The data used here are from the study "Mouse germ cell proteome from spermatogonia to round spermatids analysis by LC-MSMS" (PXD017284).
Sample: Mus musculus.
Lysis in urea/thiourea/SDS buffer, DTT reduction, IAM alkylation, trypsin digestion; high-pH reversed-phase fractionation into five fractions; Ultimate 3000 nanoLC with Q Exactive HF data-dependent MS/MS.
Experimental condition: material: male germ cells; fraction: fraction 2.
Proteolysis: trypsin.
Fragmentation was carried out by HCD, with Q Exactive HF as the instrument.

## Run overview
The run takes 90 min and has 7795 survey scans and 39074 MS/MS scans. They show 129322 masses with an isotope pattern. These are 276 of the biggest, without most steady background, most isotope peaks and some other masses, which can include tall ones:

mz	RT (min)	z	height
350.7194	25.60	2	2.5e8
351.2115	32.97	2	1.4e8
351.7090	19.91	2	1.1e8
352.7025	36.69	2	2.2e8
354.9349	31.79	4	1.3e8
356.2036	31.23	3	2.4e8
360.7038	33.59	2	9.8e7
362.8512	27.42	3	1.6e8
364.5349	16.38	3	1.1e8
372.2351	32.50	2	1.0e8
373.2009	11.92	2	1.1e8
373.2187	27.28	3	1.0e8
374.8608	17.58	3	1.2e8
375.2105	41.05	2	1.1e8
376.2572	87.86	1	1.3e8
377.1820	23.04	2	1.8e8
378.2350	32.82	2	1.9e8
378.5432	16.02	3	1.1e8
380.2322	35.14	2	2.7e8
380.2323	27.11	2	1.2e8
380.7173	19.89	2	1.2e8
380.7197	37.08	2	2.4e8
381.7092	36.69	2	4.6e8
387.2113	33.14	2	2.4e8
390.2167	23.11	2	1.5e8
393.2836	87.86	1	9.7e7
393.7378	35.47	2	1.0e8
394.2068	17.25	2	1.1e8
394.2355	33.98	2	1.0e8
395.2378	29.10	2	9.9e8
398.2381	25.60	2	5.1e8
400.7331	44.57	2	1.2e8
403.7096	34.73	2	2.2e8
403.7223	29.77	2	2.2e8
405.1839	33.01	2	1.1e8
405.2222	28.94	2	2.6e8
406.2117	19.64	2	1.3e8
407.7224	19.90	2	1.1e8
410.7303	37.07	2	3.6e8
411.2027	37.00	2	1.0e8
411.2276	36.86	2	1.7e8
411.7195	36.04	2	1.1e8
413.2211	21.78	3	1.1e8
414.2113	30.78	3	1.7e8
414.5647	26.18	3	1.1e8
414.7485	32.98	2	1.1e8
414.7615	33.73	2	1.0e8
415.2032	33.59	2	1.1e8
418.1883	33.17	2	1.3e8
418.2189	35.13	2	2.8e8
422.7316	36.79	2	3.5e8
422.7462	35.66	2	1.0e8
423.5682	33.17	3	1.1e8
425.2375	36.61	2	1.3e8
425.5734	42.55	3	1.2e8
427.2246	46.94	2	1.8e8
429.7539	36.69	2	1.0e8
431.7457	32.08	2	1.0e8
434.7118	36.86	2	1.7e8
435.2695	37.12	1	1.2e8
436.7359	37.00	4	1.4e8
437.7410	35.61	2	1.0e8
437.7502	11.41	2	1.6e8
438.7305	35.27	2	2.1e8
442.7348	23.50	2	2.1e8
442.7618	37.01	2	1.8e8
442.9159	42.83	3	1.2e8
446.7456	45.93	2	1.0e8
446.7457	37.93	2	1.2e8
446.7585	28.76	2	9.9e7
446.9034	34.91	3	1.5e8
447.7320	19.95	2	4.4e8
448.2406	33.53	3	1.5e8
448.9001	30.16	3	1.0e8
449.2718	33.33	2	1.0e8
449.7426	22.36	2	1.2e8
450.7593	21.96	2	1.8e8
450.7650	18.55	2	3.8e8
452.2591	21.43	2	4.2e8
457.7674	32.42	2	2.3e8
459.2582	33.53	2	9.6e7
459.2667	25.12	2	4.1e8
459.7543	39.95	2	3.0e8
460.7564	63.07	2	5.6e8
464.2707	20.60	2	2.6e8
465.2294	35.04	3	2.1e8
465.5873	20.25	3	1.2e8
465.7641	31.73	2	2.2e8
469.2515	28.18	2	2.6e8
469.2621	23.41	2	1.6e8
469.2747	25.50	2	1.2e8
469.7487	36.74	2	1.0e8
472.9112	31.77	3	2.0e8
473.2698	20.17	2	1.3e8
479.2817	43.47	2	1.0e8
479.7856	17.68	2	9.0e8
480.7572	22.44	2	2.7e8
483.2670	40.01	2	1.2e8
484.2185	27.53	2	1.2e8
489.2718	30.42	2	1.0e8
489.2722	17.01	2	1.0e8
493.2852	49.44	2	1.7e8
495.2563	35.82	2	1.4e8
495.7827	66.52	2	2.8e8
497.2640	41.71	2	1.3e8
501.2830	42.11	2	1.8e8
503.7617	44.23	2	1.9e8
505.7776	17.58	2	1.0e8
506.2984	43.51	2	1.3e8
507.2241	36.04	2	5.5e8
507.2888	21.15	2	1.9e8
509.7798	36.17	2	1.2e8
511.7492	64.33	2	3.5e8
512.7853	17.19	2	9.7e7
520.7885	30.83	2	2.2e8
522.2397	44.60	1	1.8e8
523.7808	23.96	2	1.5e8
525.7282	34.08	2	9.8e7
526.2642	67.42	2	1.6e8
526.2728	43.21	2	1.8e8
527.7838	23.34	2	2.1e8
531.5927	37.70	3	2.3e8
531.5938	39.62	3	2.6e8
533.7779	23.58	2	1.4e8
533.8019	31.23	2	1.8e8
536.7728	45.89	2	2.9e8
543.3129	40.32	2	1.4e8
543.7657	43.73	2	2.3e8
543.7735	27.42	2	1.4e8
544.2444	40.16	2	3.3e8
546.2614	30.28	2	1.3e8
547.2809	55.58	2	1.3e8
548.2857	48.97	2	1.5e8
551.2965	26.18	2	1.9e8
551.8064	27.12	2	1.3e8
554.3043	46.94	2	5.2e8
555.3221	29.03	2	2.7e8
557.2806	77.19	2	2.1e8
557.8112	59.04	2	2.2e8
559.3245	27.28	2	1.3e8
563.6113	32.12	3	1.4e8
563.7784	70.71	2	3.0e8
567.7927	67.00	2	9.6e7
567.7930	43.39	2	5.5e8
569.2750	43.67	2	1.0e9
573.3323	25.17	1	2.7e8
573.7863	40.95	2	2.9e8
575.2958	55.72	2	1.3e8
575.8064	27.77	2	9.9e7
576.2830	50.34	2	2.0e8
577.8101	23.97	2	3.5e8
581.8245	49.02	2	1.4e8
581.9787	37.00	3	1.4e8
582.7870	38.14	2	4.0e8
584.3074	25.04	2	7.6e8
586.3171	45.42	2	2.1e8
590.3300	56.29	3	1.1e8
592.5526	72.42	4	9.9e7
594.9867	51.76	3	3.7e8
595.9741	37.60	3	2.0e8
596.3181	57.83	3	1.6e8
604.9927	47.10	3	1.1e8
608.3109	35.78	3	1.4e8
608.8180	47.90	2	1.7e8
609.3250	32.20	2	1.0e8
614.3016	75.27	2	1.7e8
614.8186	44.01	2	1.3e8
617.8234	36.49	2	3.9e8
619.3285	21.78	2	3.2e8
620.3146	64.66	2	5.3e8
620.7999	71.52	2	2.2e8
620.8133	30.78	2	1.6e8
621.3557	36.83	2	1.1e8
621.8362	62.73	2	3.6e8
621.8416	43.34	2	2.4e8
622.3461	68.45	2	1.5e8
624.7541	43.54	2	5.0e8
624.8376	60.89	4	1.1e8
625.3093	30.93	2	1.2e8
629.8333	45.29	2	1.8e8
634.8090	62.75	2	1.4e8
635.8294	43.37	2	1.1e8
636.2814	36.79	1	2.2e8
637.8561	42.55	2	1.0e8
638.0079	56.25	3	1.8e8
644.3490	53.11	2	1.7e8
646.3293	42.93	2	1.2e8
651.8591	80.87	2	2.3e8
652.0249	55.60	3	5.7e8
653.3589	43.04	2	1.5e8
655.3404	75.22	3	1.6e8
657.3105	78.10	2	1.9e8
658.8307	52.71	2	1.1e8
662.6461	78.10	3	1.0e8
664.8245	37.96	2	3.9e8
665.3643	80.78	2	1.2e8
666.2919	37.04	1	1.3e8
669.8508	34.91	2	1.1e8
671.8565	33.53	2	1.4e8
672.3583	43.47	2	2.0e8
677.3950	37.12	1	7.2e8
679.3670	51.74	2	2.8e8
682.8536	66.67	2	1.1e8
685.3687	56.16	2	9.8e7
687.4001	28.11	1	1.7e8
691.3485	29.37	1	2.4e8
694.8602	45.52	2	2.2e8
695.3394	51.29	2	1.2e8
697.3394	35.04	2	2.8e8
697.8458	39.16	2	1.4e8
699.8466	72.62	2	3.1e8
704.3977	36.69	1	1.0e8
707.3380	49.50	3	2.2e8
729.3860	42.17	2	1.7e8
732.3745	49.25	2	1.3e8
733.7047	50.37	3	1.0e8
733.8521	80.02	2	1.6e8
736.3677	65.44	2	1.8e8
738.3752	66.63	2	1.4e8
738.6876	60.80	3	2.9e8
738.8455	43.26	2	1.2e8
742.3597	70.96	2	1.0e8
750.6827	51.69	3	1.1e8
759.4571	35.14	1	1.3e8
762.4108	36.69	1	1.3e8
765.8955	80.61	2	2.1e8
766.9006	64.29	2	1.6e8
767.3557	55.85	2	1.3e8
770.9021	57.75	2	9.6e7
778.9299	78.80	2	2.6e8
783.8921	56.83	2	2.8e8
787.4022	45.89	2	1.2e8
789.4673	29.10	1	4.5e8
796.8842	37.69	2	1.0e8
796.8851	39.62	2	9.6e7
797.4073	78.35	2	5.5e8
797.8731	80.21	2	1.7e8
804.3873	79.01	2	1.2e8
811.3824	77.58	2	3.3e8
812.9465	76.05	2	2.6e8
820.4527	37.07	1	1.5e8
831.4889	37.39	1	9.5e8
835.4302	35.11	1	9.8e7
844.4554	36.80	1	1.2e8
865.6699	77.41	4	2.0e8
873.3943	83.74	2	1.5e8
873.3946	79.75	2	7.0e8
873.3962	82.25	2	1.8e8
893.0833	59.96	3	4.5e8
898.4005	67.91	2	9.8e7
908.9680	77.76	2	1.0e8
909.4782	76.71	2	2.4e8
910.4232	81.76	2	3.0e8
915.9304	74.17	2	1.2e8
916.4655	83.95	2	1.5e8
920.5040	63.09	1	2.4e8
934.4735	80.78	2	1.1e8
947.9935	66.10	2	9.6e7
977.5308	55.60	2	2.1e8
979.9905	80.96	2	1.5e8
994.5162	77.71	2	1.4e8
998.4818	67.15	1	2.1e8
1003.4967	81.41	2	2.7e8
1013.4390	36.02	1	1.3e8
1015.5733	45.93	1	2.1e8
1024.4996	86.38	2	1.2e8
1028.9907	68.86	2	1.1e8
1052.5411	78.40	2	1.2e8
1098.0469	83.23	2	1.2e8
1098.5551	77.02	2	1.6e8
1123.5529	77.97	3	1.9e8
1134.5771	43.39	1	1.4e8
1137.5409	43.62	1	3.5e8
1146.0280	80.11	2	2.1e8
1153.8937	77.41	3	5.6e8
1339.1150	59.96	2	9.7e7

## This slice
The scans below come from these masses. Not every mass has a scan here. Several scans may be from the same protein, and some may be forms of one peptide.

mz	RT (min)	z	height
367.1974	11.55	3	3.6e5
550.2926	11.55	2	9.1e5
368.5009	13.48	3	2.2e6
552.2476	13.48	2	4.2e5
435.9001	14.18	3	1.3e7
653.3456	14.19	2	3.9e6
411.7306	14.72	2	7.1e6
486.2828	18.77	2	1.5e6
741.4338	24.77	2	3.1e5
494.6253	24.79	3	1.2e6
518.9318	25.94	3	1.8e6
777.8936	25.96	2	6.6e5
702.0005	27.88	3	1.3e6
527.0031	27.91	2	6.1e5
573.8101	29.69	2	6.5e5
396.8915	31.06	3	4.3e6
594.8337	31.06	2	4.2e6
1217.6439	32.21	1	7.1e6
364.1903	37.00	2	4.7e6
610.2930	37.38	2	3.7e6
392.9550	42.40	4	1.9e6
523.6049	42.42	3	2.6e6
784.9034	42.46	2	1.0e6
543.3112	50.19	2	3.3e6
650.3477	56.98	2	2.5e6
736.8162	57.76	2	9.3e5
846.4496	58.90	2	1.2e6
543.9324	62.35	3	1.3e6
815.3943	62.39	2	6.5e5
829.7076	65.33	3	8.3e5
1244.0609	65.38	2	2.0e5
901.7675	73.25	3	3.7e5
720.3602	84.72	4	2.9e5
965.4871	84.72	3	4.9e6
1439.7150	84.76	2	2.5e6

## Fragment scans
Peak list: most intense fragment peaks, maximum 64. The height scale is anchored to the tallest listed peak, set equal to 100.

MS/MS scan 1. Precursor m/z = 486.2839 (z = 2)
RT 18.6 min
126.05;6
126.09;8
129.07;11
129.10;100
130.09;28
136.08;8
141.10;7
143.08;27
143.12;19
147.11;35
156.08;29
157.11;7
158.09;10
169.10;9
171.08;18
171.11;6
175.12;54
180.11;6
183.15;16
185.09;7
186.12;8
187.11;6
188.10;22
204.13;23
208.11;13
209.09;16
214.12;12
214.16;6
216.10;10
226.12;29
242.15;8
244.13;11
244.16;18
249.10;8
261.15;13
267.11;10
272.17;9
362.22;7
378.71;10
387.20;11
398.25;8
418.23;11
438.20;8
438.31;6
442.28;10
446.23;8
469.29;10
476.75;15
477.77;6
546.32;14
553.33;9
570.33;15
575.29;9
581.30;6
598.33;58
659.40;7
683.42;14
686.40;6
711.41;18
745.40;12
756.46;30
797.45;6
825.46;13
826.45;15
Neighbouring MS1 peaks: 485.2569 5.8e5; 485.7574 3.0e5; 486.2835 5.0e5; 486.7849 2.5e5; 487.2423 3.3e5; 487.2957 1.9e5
ID: RQLAELNK
Estimated confidence: confident
Peak annotations: 129.10 = y1-H2O; 130.09 = y1-NH3; 147.11 = y1; 244.13 = y2-NH3; 261.15 = y2; 398.25 = b3; 469.29 = b4; 477.77 = precursor-NH3(2+); 570.33 = a5; 581.30 = b5-NH3; 598.33 = b5; 683.42 = a6; 711.41 = b6; 797.45 = y7-H2O; 825.46 = b7

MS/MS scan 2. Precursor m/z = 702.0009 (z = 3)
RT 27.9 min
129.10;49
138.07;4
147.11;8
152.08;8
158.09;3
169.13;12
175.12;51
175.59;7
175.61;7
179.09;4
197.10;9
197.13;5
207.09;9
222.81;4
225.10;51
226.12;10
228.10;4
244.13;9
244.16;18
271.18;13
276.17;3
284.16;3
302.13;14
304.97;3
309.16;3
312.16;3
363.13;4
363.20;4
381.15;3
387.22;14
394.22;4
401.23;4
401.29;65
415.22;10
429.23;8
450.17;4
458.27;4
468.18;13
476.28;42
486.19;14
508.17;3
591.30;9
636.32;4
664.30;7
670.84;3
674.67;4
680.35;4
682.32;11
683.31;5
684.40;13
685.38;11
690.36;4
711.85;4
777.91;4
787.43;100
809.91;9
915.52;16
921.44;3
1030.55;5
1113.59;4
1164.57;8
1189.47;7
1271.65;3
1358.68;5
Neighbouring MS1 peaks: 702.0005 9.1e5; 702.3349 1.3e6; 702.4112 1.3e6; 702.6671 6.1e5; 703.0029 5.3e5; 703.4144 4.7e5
ID: HSSSSPVSGTM[Oxidation]DKPVDLSTR
Estimated confidence: confident
Peak annotations: 158.09 = y1-NH3; 169.13 = int(PV-CO); 175.12 = y1; 197.10 = a2; 197.13 = int(PV); 207.09 = b2-H2O; 225.10 = b2; 244.13 = int(DK); 276.17 = y2; 284.16 = int(SPV); 363.20 = y3; 381.15 = b4-H2O; 394.22 = y7(2+); 415.22 = int(VDLS); 458.27 = y8(2+); 468.18 = b5-H2O; 476.28 = y4; 486.19 = b5; 591.30 = y5; 664.30 = b7-H2O; 682.32 = b7; 711.85 = y13(2+); 777.91 = y15-CH4SO(2+); 787.43 = y7; 809.91 = y15(2+); 915.52 = y8; 1030.55 = y9; 1113.59 = y10-CH4SO; 1189.47 = b12; 1358.68 = y13-CH4SO

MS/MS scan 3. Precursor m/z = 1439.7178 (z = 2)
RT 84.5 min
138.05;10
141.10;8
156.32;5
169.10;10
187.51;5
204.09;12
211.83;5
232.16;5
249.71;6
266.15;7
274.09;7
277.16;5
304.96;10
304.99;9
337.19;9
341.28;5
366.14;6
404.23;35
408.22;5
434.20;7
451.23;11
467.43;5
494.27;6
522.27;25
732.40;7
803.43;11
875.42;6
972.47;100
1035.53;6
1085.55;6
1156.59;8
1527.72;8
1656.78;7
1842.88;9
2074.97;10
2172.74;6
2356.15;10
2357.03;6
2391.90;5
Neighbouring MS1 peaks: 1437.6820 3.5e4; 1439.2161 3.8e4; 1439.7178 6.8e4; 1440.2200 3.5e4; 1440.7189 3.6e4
ID: APPAANPLATMSVELEEALPPTSADGTAR at M+1
Estimated confidence: confident
Peak annotations: 141.10 = a2; 169.10 = b2; 266.15 = b3; 337.19 = b4; 404.23 = y4; 408.22 = b5; 451.23 = int(PPAAN); 522.27 = b6; 732.40 = b8; 803.43 = b9; 875.42 = y9; 972.47 = y10; 1035.53 = b11; 1085.55 = y11; 1156.59 = y12; 1527.72 = y15; 1656.78 = y16; 1842.88 = y18; 2074.97 = y20; 2356.15 = y23

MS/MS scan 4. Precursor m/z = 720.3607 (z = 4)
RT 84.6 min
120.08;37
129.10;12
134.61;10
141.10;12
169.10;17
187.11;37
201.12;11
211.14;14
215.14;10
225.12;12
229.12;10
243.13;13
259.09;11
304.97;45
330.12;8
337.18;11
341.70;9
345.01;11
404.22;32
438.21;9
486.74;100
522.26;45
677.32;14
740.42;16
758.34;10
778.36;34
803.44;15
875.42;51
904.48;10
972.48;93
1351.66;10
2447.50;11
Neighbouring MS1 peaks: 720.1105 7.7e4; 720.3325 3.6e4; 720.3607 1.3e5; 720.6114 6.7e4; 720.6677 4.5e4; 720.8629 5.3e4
ID: APPAANPLATMSVELEEALPPTSADGTAR at M+1
Estimated confidence: probable
Peak annotations: 141.10 = a2; 169.10 = b2; 187.11 = int(SV); 201.12 = int(VE-CO); 211.14 = int(PL); 215.14 = int(EL-CO); 225.12 = int(EL-H2O); 229.12 = int(VE); 243.13 = int(EL); 259.09 = int(EE); 337.18 = b4; 404.22 = y4; 438.21 = y9(2+); 486.74 = y10(2+); 522.26 = b6; 677.32 = y7; 778.36 = y8; 803.44 = b9; 875.42 = y9; 904.48 = b10; 972.48 = y10

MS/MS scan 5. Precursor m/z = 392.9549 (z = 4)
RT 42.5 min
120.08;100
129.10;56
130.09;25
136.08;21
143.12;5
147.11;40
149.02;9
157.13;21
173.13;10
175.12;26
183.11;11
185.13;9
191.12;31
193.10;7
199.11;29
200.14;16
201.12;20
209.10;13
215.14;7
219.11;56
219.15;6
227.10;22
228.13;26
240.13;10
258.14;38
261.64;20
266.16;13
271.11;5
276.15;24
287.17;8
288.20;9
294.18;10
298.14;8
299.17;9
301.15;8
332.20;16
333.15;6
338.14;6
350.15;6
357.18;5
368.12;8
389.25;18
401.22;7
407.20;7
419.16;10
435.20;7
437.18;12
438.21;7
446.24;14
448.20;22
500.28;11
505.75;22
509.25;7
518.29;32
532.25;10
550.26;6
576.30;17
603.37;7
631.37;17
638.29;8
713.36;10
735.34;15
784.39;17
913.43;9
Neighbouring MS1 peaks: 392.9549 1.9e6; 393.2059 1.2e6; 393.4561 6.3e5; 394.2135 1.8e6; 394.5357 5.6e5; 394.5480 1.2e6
ID: FAINIPEAHKGDEK
Estimated confidence: confident
Peak annotations: 120.08 = imm. F; 129.10 = y1-H2O; 130.09 = y1-NH3; 147.11 = y1; 157.13 = int(AI-CO); 185.13 = int(AI); 191.12 = a2; 199.11 = int(PE-CO); 200.14 = int(IN-CO); 209.10 = int(AH); 219.11 = b2; 227.10 = int(PE); 228.13 = int(IN); 258.14 = y2-H2O; 266.16 = int(HK); 276.15 = y2; 298.14 = int(PEA); 299.17 = int(AIN); 301.15 = int(KGD); 332.20 = b3; 338.14 = int(EAH); 357.18 = y6(2+); 435.20 = int(PEAH); 438.21 = int(HKGD); 446.24 = b4; 448.20 = y4; 505.75 = y9(2+); 576.30 = y5; 713.36 = y6; 784.39 = y7; 913.43 = y8

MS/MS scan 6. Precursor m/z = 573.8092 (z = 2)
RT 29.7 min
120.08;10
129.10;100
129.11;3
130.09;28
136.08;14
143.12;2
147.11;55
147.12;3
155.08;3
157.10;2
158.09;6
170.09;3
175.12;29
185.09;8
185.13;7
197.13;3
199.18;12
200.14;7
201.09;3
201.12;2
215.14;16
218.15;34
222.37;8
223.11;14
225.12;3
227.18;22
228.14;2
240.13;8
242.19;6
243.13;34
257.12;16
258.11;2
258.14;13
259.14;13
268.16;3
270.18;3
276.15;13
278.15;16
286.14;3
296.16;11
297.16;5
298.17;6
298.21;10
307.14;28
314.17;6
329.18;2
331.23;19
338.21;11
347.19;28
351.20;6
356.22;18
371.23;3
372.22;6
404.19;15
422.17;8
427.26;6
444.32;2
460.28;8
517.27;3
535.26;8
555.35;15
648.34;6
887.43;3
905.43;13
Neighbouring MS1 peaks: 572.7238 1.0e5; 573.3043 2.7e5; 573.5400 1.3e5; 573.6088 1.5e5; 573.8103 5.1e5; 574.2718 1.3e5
ID: LKEQLLDC[Carbamidomethyl]K
Estimated confidence: confident
Peak annotations: 129.10 = y1-H2O; 130.09 = y1-NH3; 147.11 = y1; 242.19 = b2; 298.17 = b5-NH3(2+); 307.14 = y2; 371.23 = b3; 422.17 = y3; 517.27 = y8(2+); 535.26 = y4; 648.34 = y5; 887.43 = y7-H2O; 905.43 = y7

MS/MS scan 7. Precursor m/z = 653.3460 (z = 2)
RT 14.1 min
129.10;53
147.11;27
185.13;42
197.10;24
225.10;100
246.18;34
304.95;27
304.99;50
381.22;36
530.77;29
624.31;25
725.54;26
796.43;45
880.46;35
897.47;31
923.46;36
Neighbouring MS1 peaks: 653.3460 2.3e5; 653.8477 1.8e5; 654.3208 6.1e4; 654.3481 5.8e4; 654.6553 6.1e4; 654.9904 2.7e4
ID: LASHTAVENHVK
Estimated confidence: confident
Peak annotations: 129.10 = y1-H2O; 147.11 = y1; 185.13 = b2; 197.10 = int(SH-CO); 225.10 = int(SH); 246.18 = y2; 530.77 = b10(2+); 796.43 = y7; 880.46 = y8-NH3; 897.47 = y8; 923.46 = b9

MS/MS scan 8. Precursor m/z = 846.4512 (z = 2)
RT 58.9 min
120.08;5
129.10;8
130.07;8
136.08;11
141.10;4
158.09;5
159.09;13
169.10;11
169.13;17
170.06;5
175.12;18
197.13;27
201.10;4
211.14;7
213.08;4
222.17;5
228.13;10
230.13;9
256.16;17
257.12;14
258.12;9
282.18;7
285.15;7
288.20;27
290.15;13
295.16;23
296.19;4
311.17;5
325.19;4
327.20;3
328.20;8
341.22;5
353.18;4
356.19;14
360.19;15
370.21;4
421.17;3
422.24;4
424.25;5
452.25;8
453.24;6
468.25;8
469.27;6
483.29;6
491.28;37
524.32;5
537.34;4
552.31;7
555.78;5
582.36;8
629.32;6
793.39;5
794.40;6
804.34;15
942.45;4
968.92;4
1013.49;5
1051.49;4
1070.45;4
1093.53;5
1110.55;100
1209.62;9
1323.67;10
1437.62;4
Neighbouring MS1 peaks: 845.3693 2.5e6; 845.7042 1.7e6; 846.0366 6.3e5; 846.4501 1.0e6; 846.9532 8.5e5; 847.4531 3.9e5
ID: AAILNVPAAQNPEDLR
Estimated confidence: confident
Peak annotations: 175.12 = y1; 256.16 = b3; 288.20 = y2; 311.17 = int(NVP); 327.20 = int(LNV); 341.22 = int(ILN); 424.25 = int(LNVP); 483.29 = b5; 555.78 = y10(2+); 582.36 = b6; 629.32 = y5; 942.45 = y8; 1013.49 = y9; 1093.53 = y10-NH3; 1110.55 = y10; 1209.62 = y11; 1323.67 = y12

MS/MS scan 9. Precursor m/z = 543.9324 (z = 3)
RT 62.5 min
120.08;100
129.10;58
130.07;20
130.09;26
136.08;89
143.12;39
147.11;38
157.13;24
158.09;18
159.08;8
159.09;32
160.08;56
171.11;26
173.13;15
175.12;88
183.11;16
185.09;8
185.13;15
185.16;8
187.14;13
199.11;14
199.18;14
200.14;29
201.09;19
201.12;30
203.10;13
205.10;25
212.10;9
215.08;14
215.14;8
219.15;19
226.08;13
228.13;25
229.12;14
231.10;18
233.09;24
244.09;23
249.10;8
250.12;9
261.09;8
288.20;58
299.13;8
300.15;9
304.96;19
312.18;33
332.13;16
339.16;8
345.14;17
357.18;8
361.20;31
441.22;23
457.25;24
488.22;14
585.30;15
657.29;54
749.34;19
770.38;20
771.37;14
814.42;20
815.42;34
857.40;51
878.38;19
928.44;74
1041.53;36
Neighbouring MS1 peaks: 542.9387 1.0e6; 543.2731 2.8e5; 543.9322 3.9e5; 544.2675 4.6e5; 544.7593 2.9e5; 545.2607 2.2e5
ID: MTENLLASLSEHER
Estimated confidence: confident
Peak annotations: 158.09 = y1-NH3; 175.12 = y1; 205.10 = a2; 215.08 = b2-H2O; 233.09 = b2; 339.16 = int(ENL-H2O); 345.14 = int(TEN); 357.18 = int(ENL); 441.22 = y3; 657.29 = y5; 770.38 = y6; 857.40 = y7; 928.44 = y8; 1041.53 = y9

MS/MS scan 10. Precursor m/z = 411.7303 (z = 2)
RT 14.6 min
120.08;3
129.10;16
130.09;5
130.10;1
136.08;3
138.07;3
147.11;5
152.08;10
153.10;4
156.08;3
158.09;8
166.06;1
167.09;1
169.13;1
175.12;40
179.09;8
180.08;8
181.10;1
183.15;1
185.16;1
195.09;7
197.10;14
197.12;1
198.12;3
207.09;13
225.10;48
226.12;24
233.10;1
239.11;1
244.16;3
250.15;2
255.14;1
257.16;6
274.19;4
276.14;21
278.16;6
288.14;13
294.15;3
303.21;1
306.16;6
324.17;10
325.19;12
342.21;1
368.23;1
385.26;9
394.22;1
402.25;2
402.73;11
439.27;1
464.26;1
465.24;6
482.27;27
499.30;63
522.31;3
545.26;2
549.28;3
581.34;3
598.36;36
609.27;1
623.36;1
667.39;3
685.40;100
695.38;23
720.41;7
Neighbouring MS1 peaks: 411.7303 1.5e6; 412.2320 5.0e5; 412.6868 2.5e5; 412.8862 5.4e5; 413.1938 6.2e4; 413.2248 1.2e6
ID: HSVPQVR
Estimated confidence: confident
Peak annotations: 158.09 = y1-NH3; 175.12 = y1; 197.10 = a2; 198.12 = int(PQ-CO); 207.09 = b2-H2O; 225.10 = b2; 226.12 = int(PQ); 250.15 = y4(2+); 257.16 = y2-NH3; 274.19 = y2; 306.16 = b3-H2O; 324.17 = b3; 325.19 = int(VPQ); 402.25 = y3; 402.73 = precursor-H2O(2+); 482.27 = y4-NH3; 499.30 = y4; 549.28 = b5; 581.34 = y5-NH3; 598.36 = y5; 667.39 = y6-H2O; 685.40 = y6

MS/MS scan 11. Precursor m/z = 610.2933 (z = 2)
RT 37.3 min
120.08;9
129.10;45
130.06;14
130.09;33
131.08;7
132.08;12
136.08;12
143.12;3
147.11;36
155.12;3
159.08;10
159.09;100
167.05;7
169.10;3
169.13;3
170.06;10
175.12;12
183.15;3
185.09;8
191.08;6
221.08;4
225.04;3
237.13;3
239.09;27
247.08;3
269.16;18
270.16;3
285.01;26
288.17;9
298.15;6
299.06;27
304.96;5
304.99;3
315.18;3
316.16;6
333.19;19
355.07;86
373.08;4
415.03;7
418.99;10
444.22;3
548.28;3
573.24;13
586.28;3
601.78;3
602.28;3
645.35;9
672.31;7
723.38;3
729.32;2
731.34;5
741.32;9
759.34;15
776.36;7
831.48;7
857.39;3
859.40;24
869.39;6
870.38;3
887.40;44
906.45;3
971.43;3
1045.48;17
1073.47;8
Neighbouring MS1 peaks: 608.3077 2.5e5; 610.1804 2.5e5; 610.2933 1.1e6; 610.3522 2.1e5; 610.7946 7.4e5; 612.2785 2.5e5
ID: WDRDVSQWK
Estimated confidence: confident
Peak annotations: 129.10 = y1-H2O; 130.09 = y1-NH3; 147.11 = y1; 159.09 = imm. W; 315.18 = y2-H2O; 316.16 = y2-NH3; 333.19 = y2; 444.22 = y3-NH3; 548.28 = y4; 573.24 = b4; 601.78 = precursor-NH3(2+); 602.28 = precursor-NH3(2+)+i; 672.31 = b5; 731.34 = a6; 741.32 = b6-H2O; 759.34 = b6; 859.40 = a7; 869.39 = b7-H2O; 870.38 = b7-NH3; 887.40 = b7; 1045.48 = a8; 1073.47 = b8

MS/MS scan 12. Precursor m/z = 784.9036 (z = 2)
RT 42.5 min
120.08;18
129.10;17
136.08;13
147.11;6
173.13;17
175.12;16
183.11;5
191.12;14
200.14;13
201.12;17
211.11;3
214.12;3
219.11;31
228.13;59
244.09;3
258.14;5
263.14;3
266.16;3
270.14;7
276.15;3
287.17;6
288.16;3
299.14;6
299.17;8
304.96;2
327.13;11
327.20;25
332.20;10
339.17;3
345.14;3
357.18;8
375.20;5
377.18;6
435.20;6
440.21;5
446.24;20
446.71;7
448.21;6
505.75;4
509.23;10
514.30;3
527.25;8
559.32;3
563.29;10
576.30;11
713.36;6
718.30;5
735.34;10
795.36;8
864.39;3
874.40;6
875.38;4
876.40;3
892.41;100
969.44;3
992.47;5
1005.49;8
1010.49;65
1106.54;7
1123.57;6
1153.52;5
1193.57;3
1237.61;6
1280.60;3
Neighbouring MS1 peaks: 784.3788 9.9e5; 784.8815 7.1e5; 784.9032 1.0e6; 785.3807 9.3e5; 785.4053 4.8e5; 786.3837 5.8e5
The same neutral mass as scan 5, in a different charge state and at about the same time. Shared peaks include that scan's b3, b4, y1, y2, y4, y5, y6 and y9(2+).
ID: FAINIPEAHKGDEK
Estimated confidence: confident
Peak annotations: 120.08 = imm. F; 129.10 = y1-H2O; 147.11 = y1; 191.12 = a2; 219.11 = b2; 258.14 = y2-H2O; 276.15 = y2; 299.17 = int(AIN); 332.20 = b3; 435.20 = int(PEAH); 446.24 = b4; 448.21 = y4; 505.75 = y9(2+); 559.32 = b5; 563.29 = int(PEAHK); 576.30 = y5; 713.36 = y6; 992.47 = y9-H2O; 1010.49 = y9; 1106.54 = y10-NH3; 1123.57 = y10; 1237.61 = y11

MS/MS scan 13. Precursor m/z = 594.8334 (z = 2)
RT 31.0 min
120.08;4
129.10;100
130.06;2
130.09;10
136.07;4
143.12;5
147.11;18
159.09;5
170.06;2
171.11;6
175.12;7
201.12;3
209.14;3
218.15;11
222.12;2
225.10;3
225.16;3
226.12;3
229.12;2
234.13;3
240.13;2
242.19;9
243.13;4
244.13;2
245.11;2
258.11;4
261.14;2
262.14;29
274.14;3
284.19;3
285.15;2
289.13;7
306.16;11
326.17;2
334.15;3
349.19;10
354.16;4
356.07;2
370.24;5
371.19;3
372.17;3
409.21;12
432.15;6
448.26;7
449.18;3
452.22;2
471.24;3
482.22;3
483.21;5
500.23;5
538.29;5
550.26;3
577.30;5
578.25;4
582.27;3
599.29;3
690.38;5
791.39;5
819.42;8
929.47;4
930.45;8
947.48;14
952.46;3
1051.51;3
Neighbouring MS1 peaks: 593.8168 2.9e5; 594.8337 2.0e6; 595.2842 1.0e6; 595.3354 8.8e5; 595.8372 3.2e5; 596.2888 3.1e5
ID: LKQEIEVMAK
Estimated confidence: confident
Peak annotations: 129.10 = y1-H2O; 130.09 = y1-NH3; 147.11 = y1; 201.12 = y2-NH3; 218.15 = y2; 225.16 = b2-NH3; 242.19 = b2; 349.19 = y3; 354.16 = int(EIE-H2O); 370.24 = b3; 371.19 = int(QEI); 372.17 = int(EIE); 448.26 = y4; 471.24 = int(EIEV); 538.29 = y9(2+); 577.30 = y5; 690.38 = y6; 819.42 = y7; 929.47 = y8-H2O; 930.45 = y8-NH3; 947.48 = y8

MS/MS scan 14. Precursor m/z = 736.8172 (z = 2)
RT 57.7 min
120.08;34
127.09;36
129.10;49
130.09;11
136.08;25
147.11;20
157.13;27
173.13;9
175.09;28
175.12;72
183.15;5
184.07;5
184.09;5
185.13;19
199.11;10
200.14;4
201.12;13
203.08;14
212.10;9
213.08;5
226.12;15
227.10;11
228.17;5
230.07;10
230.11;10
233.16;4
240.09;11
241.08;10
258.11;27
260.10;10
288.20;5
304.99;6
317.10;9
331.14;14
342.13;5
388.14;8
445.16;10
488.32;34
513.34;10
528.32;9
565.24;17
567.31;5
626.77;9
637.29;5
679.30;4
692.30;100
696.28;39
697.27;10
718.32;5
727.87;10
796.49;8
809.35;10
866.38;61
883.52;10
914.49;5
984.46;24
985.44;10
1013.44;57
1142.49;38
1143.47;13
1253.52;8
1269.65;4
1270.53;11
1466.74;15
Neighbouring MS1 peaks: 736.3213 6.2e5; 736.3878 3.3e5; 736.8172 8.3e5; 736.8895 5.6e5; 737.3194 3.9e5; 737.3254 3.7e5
ID: AMQEFGIMC[Carbamidomethyl]TER
Estimated confidence: confident
Peak annotations: 120.08 = imm. F; 175.09 = a2; 175.12 = y1; 203.08 = b2; 230.11 = int(QE-CO); 240.09 = int(QE-H2O); 258.11 = int(QE); 260.10 = int(MQ); 331.14 = b3; 565.24 = y4; 626.77 = y10-H2O(2+); 692.30 = y11-H2O(2+); 696.28 = y5; 809.35 = y6; 866.38 = y7; 1013.44 = y8; 1142.49 = y9; 1253.52 = y10-NH3; 1270.53 = y10

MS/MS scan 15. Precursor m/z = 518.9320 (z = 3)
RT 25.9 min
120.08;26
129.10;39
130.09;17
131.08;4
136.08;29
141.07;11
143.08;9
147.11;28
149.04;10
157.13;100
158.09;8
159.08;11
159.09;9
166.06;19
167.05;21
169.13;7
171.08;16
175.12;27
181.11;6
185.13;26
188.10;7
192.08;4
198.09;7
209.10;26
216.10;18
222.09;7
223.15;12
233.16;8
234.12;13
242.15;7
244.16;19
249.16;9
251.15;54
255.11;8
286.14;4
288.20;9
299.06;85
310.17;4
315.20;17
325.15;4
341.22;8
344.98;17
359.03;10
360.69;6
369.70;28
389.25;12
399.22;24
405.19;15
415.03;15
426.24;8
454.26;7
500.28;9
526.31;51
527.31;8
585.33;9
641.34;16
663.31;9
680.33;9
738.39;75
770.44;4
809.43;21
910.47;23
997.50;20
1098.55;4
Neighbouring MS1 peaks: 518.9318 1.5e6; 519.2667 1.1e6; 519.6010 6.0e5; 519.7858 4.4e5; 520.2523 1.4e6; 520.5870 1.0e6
ID: ALGTNTSTAPN[Deamidated]HTLR
Estimated confidence: confident
Peak annotations: 157.13 = a2; 158.09 = y1-NH3; 175.12 = y1; 185.13 = b2; 242.15 = b3; 288.20 = y2; 360.69 = y6-H2O(2+); 369.70 = y6(2+); 389.25 = y3; 526.31 = y4; 641.34 = y5; 738.39 = y6; 809.43 = y7; 910.47 = y8; 997.50 = y9; 1098.55 = y10

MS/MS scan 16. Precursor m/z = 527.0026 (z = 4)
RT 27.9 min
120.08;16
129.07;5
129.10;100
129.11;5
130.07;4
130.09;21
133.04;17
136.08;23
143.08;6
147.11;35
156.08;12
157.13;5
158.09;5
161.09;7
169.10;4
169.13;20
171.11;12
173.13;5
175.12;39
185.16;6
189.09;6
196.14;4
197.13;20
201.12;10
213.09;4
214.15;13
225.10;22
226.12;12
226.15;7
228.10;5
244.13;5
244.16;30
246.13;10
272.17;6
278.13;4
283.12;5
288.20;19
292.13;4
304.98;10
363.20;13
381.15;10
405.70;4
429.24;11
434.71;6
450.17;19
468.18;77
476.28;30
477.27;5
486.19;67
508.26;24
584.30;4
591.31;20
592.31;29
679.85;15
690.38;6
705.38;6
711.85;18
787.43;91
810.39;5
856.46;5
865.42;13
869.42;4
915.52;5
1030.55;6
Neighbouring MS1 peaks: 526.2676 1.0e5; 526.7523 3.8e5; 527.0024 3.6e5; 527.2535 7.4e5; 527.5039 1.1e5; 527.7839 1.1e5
ID: HSSSSPVSGTM[Oxidation]DKPVDLSTR at M+1
Estimated confidence: confident
Peak annotations: 129.11 = imm. R; 158.09 = y1-NH3; 161.09 = int(ST-CO); 169.13 = int(PV-CO); 173.13 = int(LS-CO); 175.12 = y1; 189.09 = int(ST); 197.13 = int(PV); 201.12 = int(LS); 225.10 = b2; 226.15 = int(KP); 244.13 = int(DK); 283.12 = b6-H2O(2+); 292.13 = b6(2+); 363.20 = y3; 381.15 = b4-H2O; 468.18 = b5-H2O; 476.28 = y4; 486.19 = b5; 591.31 = y5; 592.31 = y5+i; 679.85 = y13-CH4SO(2+); 690.38 = y6; 711.85 = y13(2+); 787.43 = y7; 915.52 = y8; 1030.55 = y9

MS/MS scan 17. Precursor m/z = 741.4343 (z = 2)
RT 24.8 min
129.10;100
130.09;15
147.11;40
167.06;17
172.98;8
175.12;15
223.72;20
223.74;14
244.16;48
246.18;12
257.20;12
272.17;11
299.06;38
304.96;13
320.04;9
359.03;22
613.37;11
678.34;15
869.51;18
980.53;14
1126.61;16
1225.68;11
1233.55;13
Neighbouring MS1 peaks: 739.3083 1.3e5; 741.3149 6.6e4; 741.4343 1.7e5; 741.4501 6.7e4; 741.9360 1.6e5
ID: KKVEQPVGEGLAVK
Estimated confidence: probable
Peak annotations: 129.10 = y1-H2O; 130.09 = y1-NH3; 147.11 = y1; 246.18 = y2; 257.20 = b2; 613.37 = b5; 869.51 = y9; 980.53 = y10-NH3; 1126.61 = y11; 1225.68 = y12

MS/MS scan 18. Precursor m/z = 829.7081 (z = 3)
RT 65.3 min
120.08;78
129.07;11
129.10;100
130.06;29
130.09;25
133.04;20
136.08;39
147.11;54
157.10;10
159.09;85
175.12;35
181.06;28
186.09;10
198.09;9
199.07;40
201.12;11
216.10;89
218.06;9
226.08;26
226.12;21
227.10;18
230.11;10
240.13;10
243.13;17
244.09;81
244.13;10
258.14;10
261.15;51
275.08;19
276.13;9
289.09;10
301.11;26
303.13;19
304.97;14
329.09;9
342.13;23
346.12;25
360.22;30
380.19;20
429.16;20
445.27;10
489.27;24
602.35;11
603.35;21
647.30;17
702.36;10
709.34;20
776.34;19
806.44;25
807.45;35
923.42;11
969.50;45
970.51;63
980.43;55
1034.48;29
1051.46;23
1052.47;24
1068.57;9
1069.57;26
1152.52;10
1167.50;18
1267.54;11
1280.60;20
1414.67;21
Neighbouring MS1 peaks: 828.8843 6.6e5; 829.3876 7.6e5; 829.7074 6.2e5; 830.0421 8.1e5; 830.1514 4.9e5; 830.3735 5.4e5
ID: KWTGTQFGQWDTAGFENEEQK
Estimated confidence: probable
Peak annotations: 120.08 = imm. F; 129.10 = y1-H2O; 130.09 = y1-NH3; 147.11 = y1; 159.09 = imm. W; 230.11 = int(TAG); 258.14 = y2-NH3; 276.13 = int(AGF); 647.30 = y5; 702.36 = b6; 776.34 = y6; 923.42 = y7; 980.43 = y8; 1051.46 = y9; 1052.47 = y9+i; 1152.52 = y10; 1267.54 = y11
Probably co-isolated: NEGC[Carbamidomethyl]QVYGFLEVNK, 2+, precursor 828.88. Ions: 244.09 = b2; 261.15 = y2; 301.11 = b3; 360.22 = y3; 489.27 = y4; 602.35 = y5; 806.44 = y7; 969.50 = y8; 1068.57 = y9

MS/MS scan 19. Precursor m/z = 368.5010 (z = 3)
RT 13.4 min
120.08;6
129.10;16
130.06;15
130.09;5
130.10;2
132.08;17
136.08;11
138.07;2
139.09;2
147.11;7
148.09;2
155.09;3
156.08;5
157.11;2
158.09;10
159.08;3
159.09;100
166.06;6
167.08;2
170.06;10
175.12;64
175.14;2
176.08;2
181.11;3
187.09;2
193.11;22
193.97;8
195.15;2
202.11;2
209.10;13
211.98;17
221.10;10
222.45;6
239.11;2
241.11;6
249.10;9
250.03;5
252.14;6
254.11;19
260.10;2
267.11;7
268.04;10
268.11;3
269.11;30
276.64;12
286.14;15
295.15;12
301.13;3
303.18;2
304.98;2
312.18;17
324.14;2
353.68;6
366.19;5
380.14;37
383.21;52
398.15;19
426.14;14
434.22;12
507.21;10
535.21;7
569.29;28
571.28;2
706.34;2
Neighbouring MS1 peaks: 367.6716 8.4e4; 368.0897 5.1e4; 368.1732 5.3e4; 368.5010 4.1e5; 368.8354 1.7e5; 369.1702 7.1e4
ID: HMEHWAHR
Estimated confidence: confident
Peak annotations: 157.11 = y1-H2O; 158.09 = y1-NH3; 159.09 = imm. W; 175.12 = y1; 181.11 = int(AH-CO); 209.10 = int(AH); 239.11 = int(EH-CO); 241.11 = a2; 249.10 = int(EH-H2O); 267.11 = int(EH); 268.11 = b4(2+); 269.11 = b2; 276.64 = y4-NH3(2+); 295.15 = y2-NH3; 312.18 = y2; 324.14 = int(HW); 353.68 = y5(2+); 366.19 = y3-NH3; 380.14 = b3-H2O; 383.21 = y3; 398.15 = b3; 507.21 = a4; 535.21 = b4; 569.29 = y4

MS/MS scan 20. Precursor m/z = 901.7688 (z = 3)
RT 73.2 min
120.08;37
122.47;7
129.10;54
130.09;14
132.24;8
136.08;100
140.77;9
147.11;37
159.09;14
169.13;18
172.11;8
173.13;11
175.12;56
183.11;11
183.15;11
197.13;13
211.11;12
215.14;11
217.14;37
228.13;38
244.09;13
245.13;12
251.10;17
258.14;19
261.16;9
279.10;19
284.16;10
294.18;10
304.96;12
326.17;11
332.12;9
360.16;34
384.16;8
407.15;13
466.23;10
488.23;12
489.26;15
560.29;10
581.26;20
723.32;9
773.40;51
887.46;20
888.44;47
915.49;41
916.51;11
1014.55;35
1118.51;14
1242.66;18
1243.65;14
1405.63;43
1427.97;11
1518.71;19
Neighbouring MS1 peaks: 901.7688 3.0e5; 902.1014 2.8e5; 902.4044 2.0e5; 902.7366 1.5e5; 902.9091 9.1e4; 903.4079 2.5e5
ID: YDQSAVVATLHLSEATEN[Deamidated]NVAWQR
Estimated confidence: probable
Peak annotations: 136.08 = imm. Y; 159.09 = imm. W; 175.12 = y1; 245.13 = y3(2+); 251.10 = a2; 258.14 = int(SAV); 279.10 = b2; 407.15 = b3; 489.26 = y3; 560.29 = y4; 773.40 = y6; 888.44 = y7; 1118.51 = y9; 1405.63 = y12; 1518.71 = y13

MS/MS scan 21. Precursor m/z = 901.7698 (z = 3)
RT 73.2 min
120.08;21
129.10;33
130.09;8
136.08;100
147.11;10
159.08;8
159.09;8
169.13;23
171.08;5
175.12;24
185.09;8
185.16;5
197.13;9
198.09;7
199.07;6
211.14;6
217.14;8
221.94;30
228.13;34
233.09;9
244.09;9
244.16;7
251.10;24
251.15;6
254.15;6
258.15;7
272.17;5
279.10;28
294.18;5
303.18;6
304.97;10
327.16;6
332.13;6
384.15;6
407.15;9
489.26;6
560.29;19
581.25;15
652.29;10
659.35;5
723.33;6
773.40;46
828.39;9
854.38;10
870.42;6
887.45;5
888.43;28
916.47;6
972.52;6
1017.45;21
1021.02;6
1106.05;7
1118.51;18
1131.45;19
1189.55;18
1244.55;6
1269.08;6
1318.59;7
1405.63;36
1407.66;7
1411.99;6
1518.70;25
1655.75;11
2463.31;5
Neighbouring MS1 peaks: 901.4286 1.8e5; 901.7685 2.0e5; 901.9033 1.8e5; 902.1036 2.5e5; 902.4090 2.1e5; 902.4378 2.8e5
Same precursor as scan 20 and at about the same time. Recurring here: scan 20's y1, y3, y4, y6, y7, y9, y12 and y13.
ID: YDQSAVVATLHLSEATEN[Deamidated]NVAWQR
Estimated confidence: probable
Peak annotations: 136.08 = imm. Y; 159.08 = int(SA); 159.09 = imm. W; 175.12 = y1; 244.09 = int(DQ); 251.10 = a2; 251.15 = int(LH); 258.15 = int(SAV); 279.10 = b2; 303.18 = y2; 407.15 = b3; 489.26 = y3; 560.29 = y4; 659.35 = y5; 773.40 = y6; 828.39 = y14(2+); 888.43 = y7; 1017.45 = y8; 1118.51 = y9; 1189.55 = y10; 1318.59 = y11; 1405.63 = y12; 1518.70 = y13; 1655.75 = y14

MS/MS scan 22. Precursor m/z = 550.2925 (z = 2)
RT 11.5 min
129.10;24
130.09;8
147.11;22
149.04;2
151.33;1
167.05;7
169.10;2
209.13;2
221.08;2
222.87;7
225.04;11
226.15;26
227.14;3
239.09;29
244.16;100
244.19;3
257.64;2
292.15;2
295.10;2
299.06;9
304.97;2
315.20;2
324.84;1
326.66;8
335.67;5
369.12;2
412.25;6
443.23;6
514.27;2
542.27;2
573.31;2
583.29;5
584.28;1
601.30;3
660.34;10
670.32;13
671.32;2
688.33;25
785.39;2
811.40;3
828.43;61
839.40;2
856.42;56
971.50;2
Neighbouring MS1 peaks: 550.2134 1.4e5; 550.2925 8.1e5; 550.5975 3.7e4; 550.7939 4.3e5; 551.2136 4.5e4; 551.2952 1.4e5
ID: RGASAASSPAPK
Estimated confidence: confident
Peak annotations: 129.10 = y1-H2O; 130.09 = y1-NH3; 147.11 = y1; 169.10 = int(PA); 226.15 = y2-H2O; 227.14 = y2-NH3; 244.16 = y2; 257.64 = b6(2+); 292.15 = b7-H2O(2+); 315.20 = y3; 335.67 = b8-H2O(2+); 412.25 = y4; 443.23 = b5; 514.27 = b6; 573.31 = a7; 583.29 = b7-H2O; 584.28 = b7-NH3; 601.30 = b7; 670.32 = b8-H2O; 688.33 = b8; 785.39 = b9; 828.43 = a10; 839.40 = b10-NH3; 856.42 = b10

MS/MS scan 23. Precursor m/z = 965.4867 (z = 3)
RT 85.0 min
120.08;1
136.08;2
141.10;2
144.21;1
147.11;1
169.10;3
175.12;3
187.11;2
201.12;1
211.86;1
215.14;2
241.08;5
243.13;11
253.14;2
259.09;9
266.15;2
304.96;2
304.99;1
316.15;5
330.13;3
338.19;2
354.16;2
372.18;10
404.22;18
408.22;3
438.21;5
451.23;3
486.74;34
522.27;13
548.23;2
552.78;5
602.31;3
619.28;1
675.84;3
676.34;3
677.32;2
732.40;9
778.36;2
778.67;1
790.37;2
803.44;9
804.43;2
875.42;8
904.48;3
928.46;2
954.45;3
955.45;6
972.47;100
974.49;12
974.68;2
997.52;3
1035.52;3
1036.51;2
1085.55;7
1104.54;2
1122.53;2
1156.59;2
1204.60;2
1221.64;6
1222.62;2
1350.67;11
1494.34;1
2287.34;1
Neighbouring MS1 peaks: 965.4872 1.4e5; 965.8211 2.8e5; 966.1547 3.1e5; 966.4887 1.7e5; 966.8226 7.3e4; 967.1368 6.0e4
ID: APPAANPLATM[Oxidation]SVELEEALPPTSADGTAR at M+1
Estimated confidence: probable
Peak annotations: 141.10 = a2; 169.10 = b2; 175.12 = y1; 187.11 = int(SV); 215.14 = int(EL-CO); 241.08 = int(EE-H2O); 243.13 = int(EL); 259.09 = int(EE); 266.15 = b3; 316.15 = int(SVE); 330.13 = int(EEA); 354.16 = int(ELE-H2O); 372.18 = int(ELE); 404.22 = y4; 408.22 = b5; 438.21 = y9(2+); 451.23 = int(PPAAN); 486.74 = y10(2+); 522.27 = b6; 677.32 = y7; 732.40 = b8; 778.36 = y8; 803.44 = b9; 875.42 = y9; 904.48 = b10; 954.45 = y10-H2O; 955.45 = y10-NH3; 972.47 = y10; 1085.55 = y11; 1156.59 = y12

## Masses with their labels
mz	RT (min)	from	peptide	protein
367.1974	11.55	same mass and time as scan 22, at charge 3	RGASAASSPAPK	H1f10
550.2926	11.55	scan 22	RGASAASSPAPK	H1f10
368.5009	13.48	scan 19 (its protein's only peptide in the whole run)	HMEHWAHR	Tipin (rests on one peptide)
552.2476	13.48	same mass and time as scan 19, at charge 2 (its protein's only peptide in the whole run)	HMEHWAHR	Tipin (rests on one peptide)
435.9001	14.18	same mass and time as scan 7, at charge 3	LASHTAVENHVK	Rpia
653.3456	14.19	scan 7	LASHTAVENHVK	Rpia
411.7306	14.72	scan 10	HSVPQVR	Ltn1
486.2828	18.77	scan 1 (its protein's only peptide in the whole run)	RQLAELNK	Ube2g1 (rests on one peptide)
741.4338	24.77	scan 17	KKVEQPVGEGLAVK	Knop1
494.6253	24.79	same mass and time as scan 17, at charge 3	KKVEQPVGEGLAVK	Knop1
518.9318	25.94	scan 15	ALGTNTSTAPN[Deamidated]HTLR	Ranbp2
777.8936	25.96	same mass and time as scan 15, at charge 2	ALGTNTSTAPN[Deamidated]HTLR	Ranbp2
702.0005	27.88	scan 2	HSSSSPVSGTM[Oxidation]DKPVDLSTR	Ranbp2
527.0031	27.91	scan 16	HSSSSPVSGTM[Oxidation]DKPVDLSTR at M+1	Ranbp2
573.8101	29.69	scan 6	LKEQLLDC[Carbamidomethyl]K	Ranbp2
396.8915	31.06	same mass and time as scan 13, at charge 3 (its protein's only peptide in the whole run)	LKQEIEVMAK	Zmpste24 (rests on one peptide)
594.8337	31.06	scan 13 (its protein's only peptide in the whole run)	LKQEIEVMAK	Zmpste24 (rests on one peptide)
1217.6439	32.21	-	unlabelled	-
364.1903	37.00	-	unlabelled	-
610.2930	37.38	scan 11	WDRDVSQWK	Ranbp2
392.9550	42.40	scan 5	FAINIPEAHKGDEK	Ltn1
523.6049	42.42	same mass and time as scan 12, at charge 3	FAINIPEAHKGDEK	Ltn1
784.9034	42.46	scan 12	FAINIPEAHKGDEK	Ltn1
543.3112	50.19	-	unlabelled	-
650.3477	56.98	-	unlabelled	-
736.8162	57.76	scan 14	AMQEFGIMC[Carbamidomethyl]TER	Ltn1
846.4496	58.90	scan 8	AAILNVPAAQNPEDLR	Nprl3
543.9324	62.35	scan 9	MTENLLASLSEHER	Nprl3
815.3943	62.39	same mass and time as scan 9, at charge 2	MTENLLASLSEHER	Nprl3
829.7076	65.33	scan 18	KWTGTQFGQWDTAGFENEEQK	Knop1
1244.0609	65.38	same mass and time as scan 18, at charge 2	KWTGTQFGQWDTAGFENEEQK	Knop1
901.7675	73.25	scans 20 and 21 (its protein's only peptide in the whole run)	YDQSAVVATLHLSEATEN[Deamidated]NVAWQR	Coq6 (rests on one peptide)
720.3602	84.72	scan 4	APPAANPLATMSVELEEALPPTSADGTAR at M+1	H1f10
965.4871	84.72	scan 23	APPAANPLATM[Oxidation]SVELEEALPPTSADGTAR at M+1	H1f10
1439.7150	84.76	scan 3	APPAANPLATMSVELEEALPPTSADGTAR at M+1	H1f10

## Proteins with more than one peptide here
- Scans 2, 6, 11, 15 and 16: 4 peptides of E3 SUMO-protein ligase RanBP2 (Ranbp2, Q9ERU9). These scans cover residues 134-142, 1301-1315, 2637-2656 and 2772-2780 of its 3053 residues.
- Scans 3, 4, 22 and 23: 2 peptides of H1.10 linker histone (H1f10, A0A991ENW0). These scans cover residues 42-70 and 178-189 of its 239 residues.
- Scans 5, 10, 12 and 14: 3 peptides of E3 ubiquitin-protein ligase listerin (Ltn1, Q6A009). These scans cover residues 83-94, 266-272 and 541-554 of its 1767 residues.
- Scans 8 and 9: 2 peptides of GATOR1 complex protein NPRL3 (Nprl3, Q8VIJ8). These scans cover residues 482-511 of its 569 residues.
- Scans 17 and 18: 2 peptides of Lysine-rich nucleolar protein 1 (Knop1, Q9Z2Q2). These scans cover residues 274-287 and 373-393 of its 478 residues.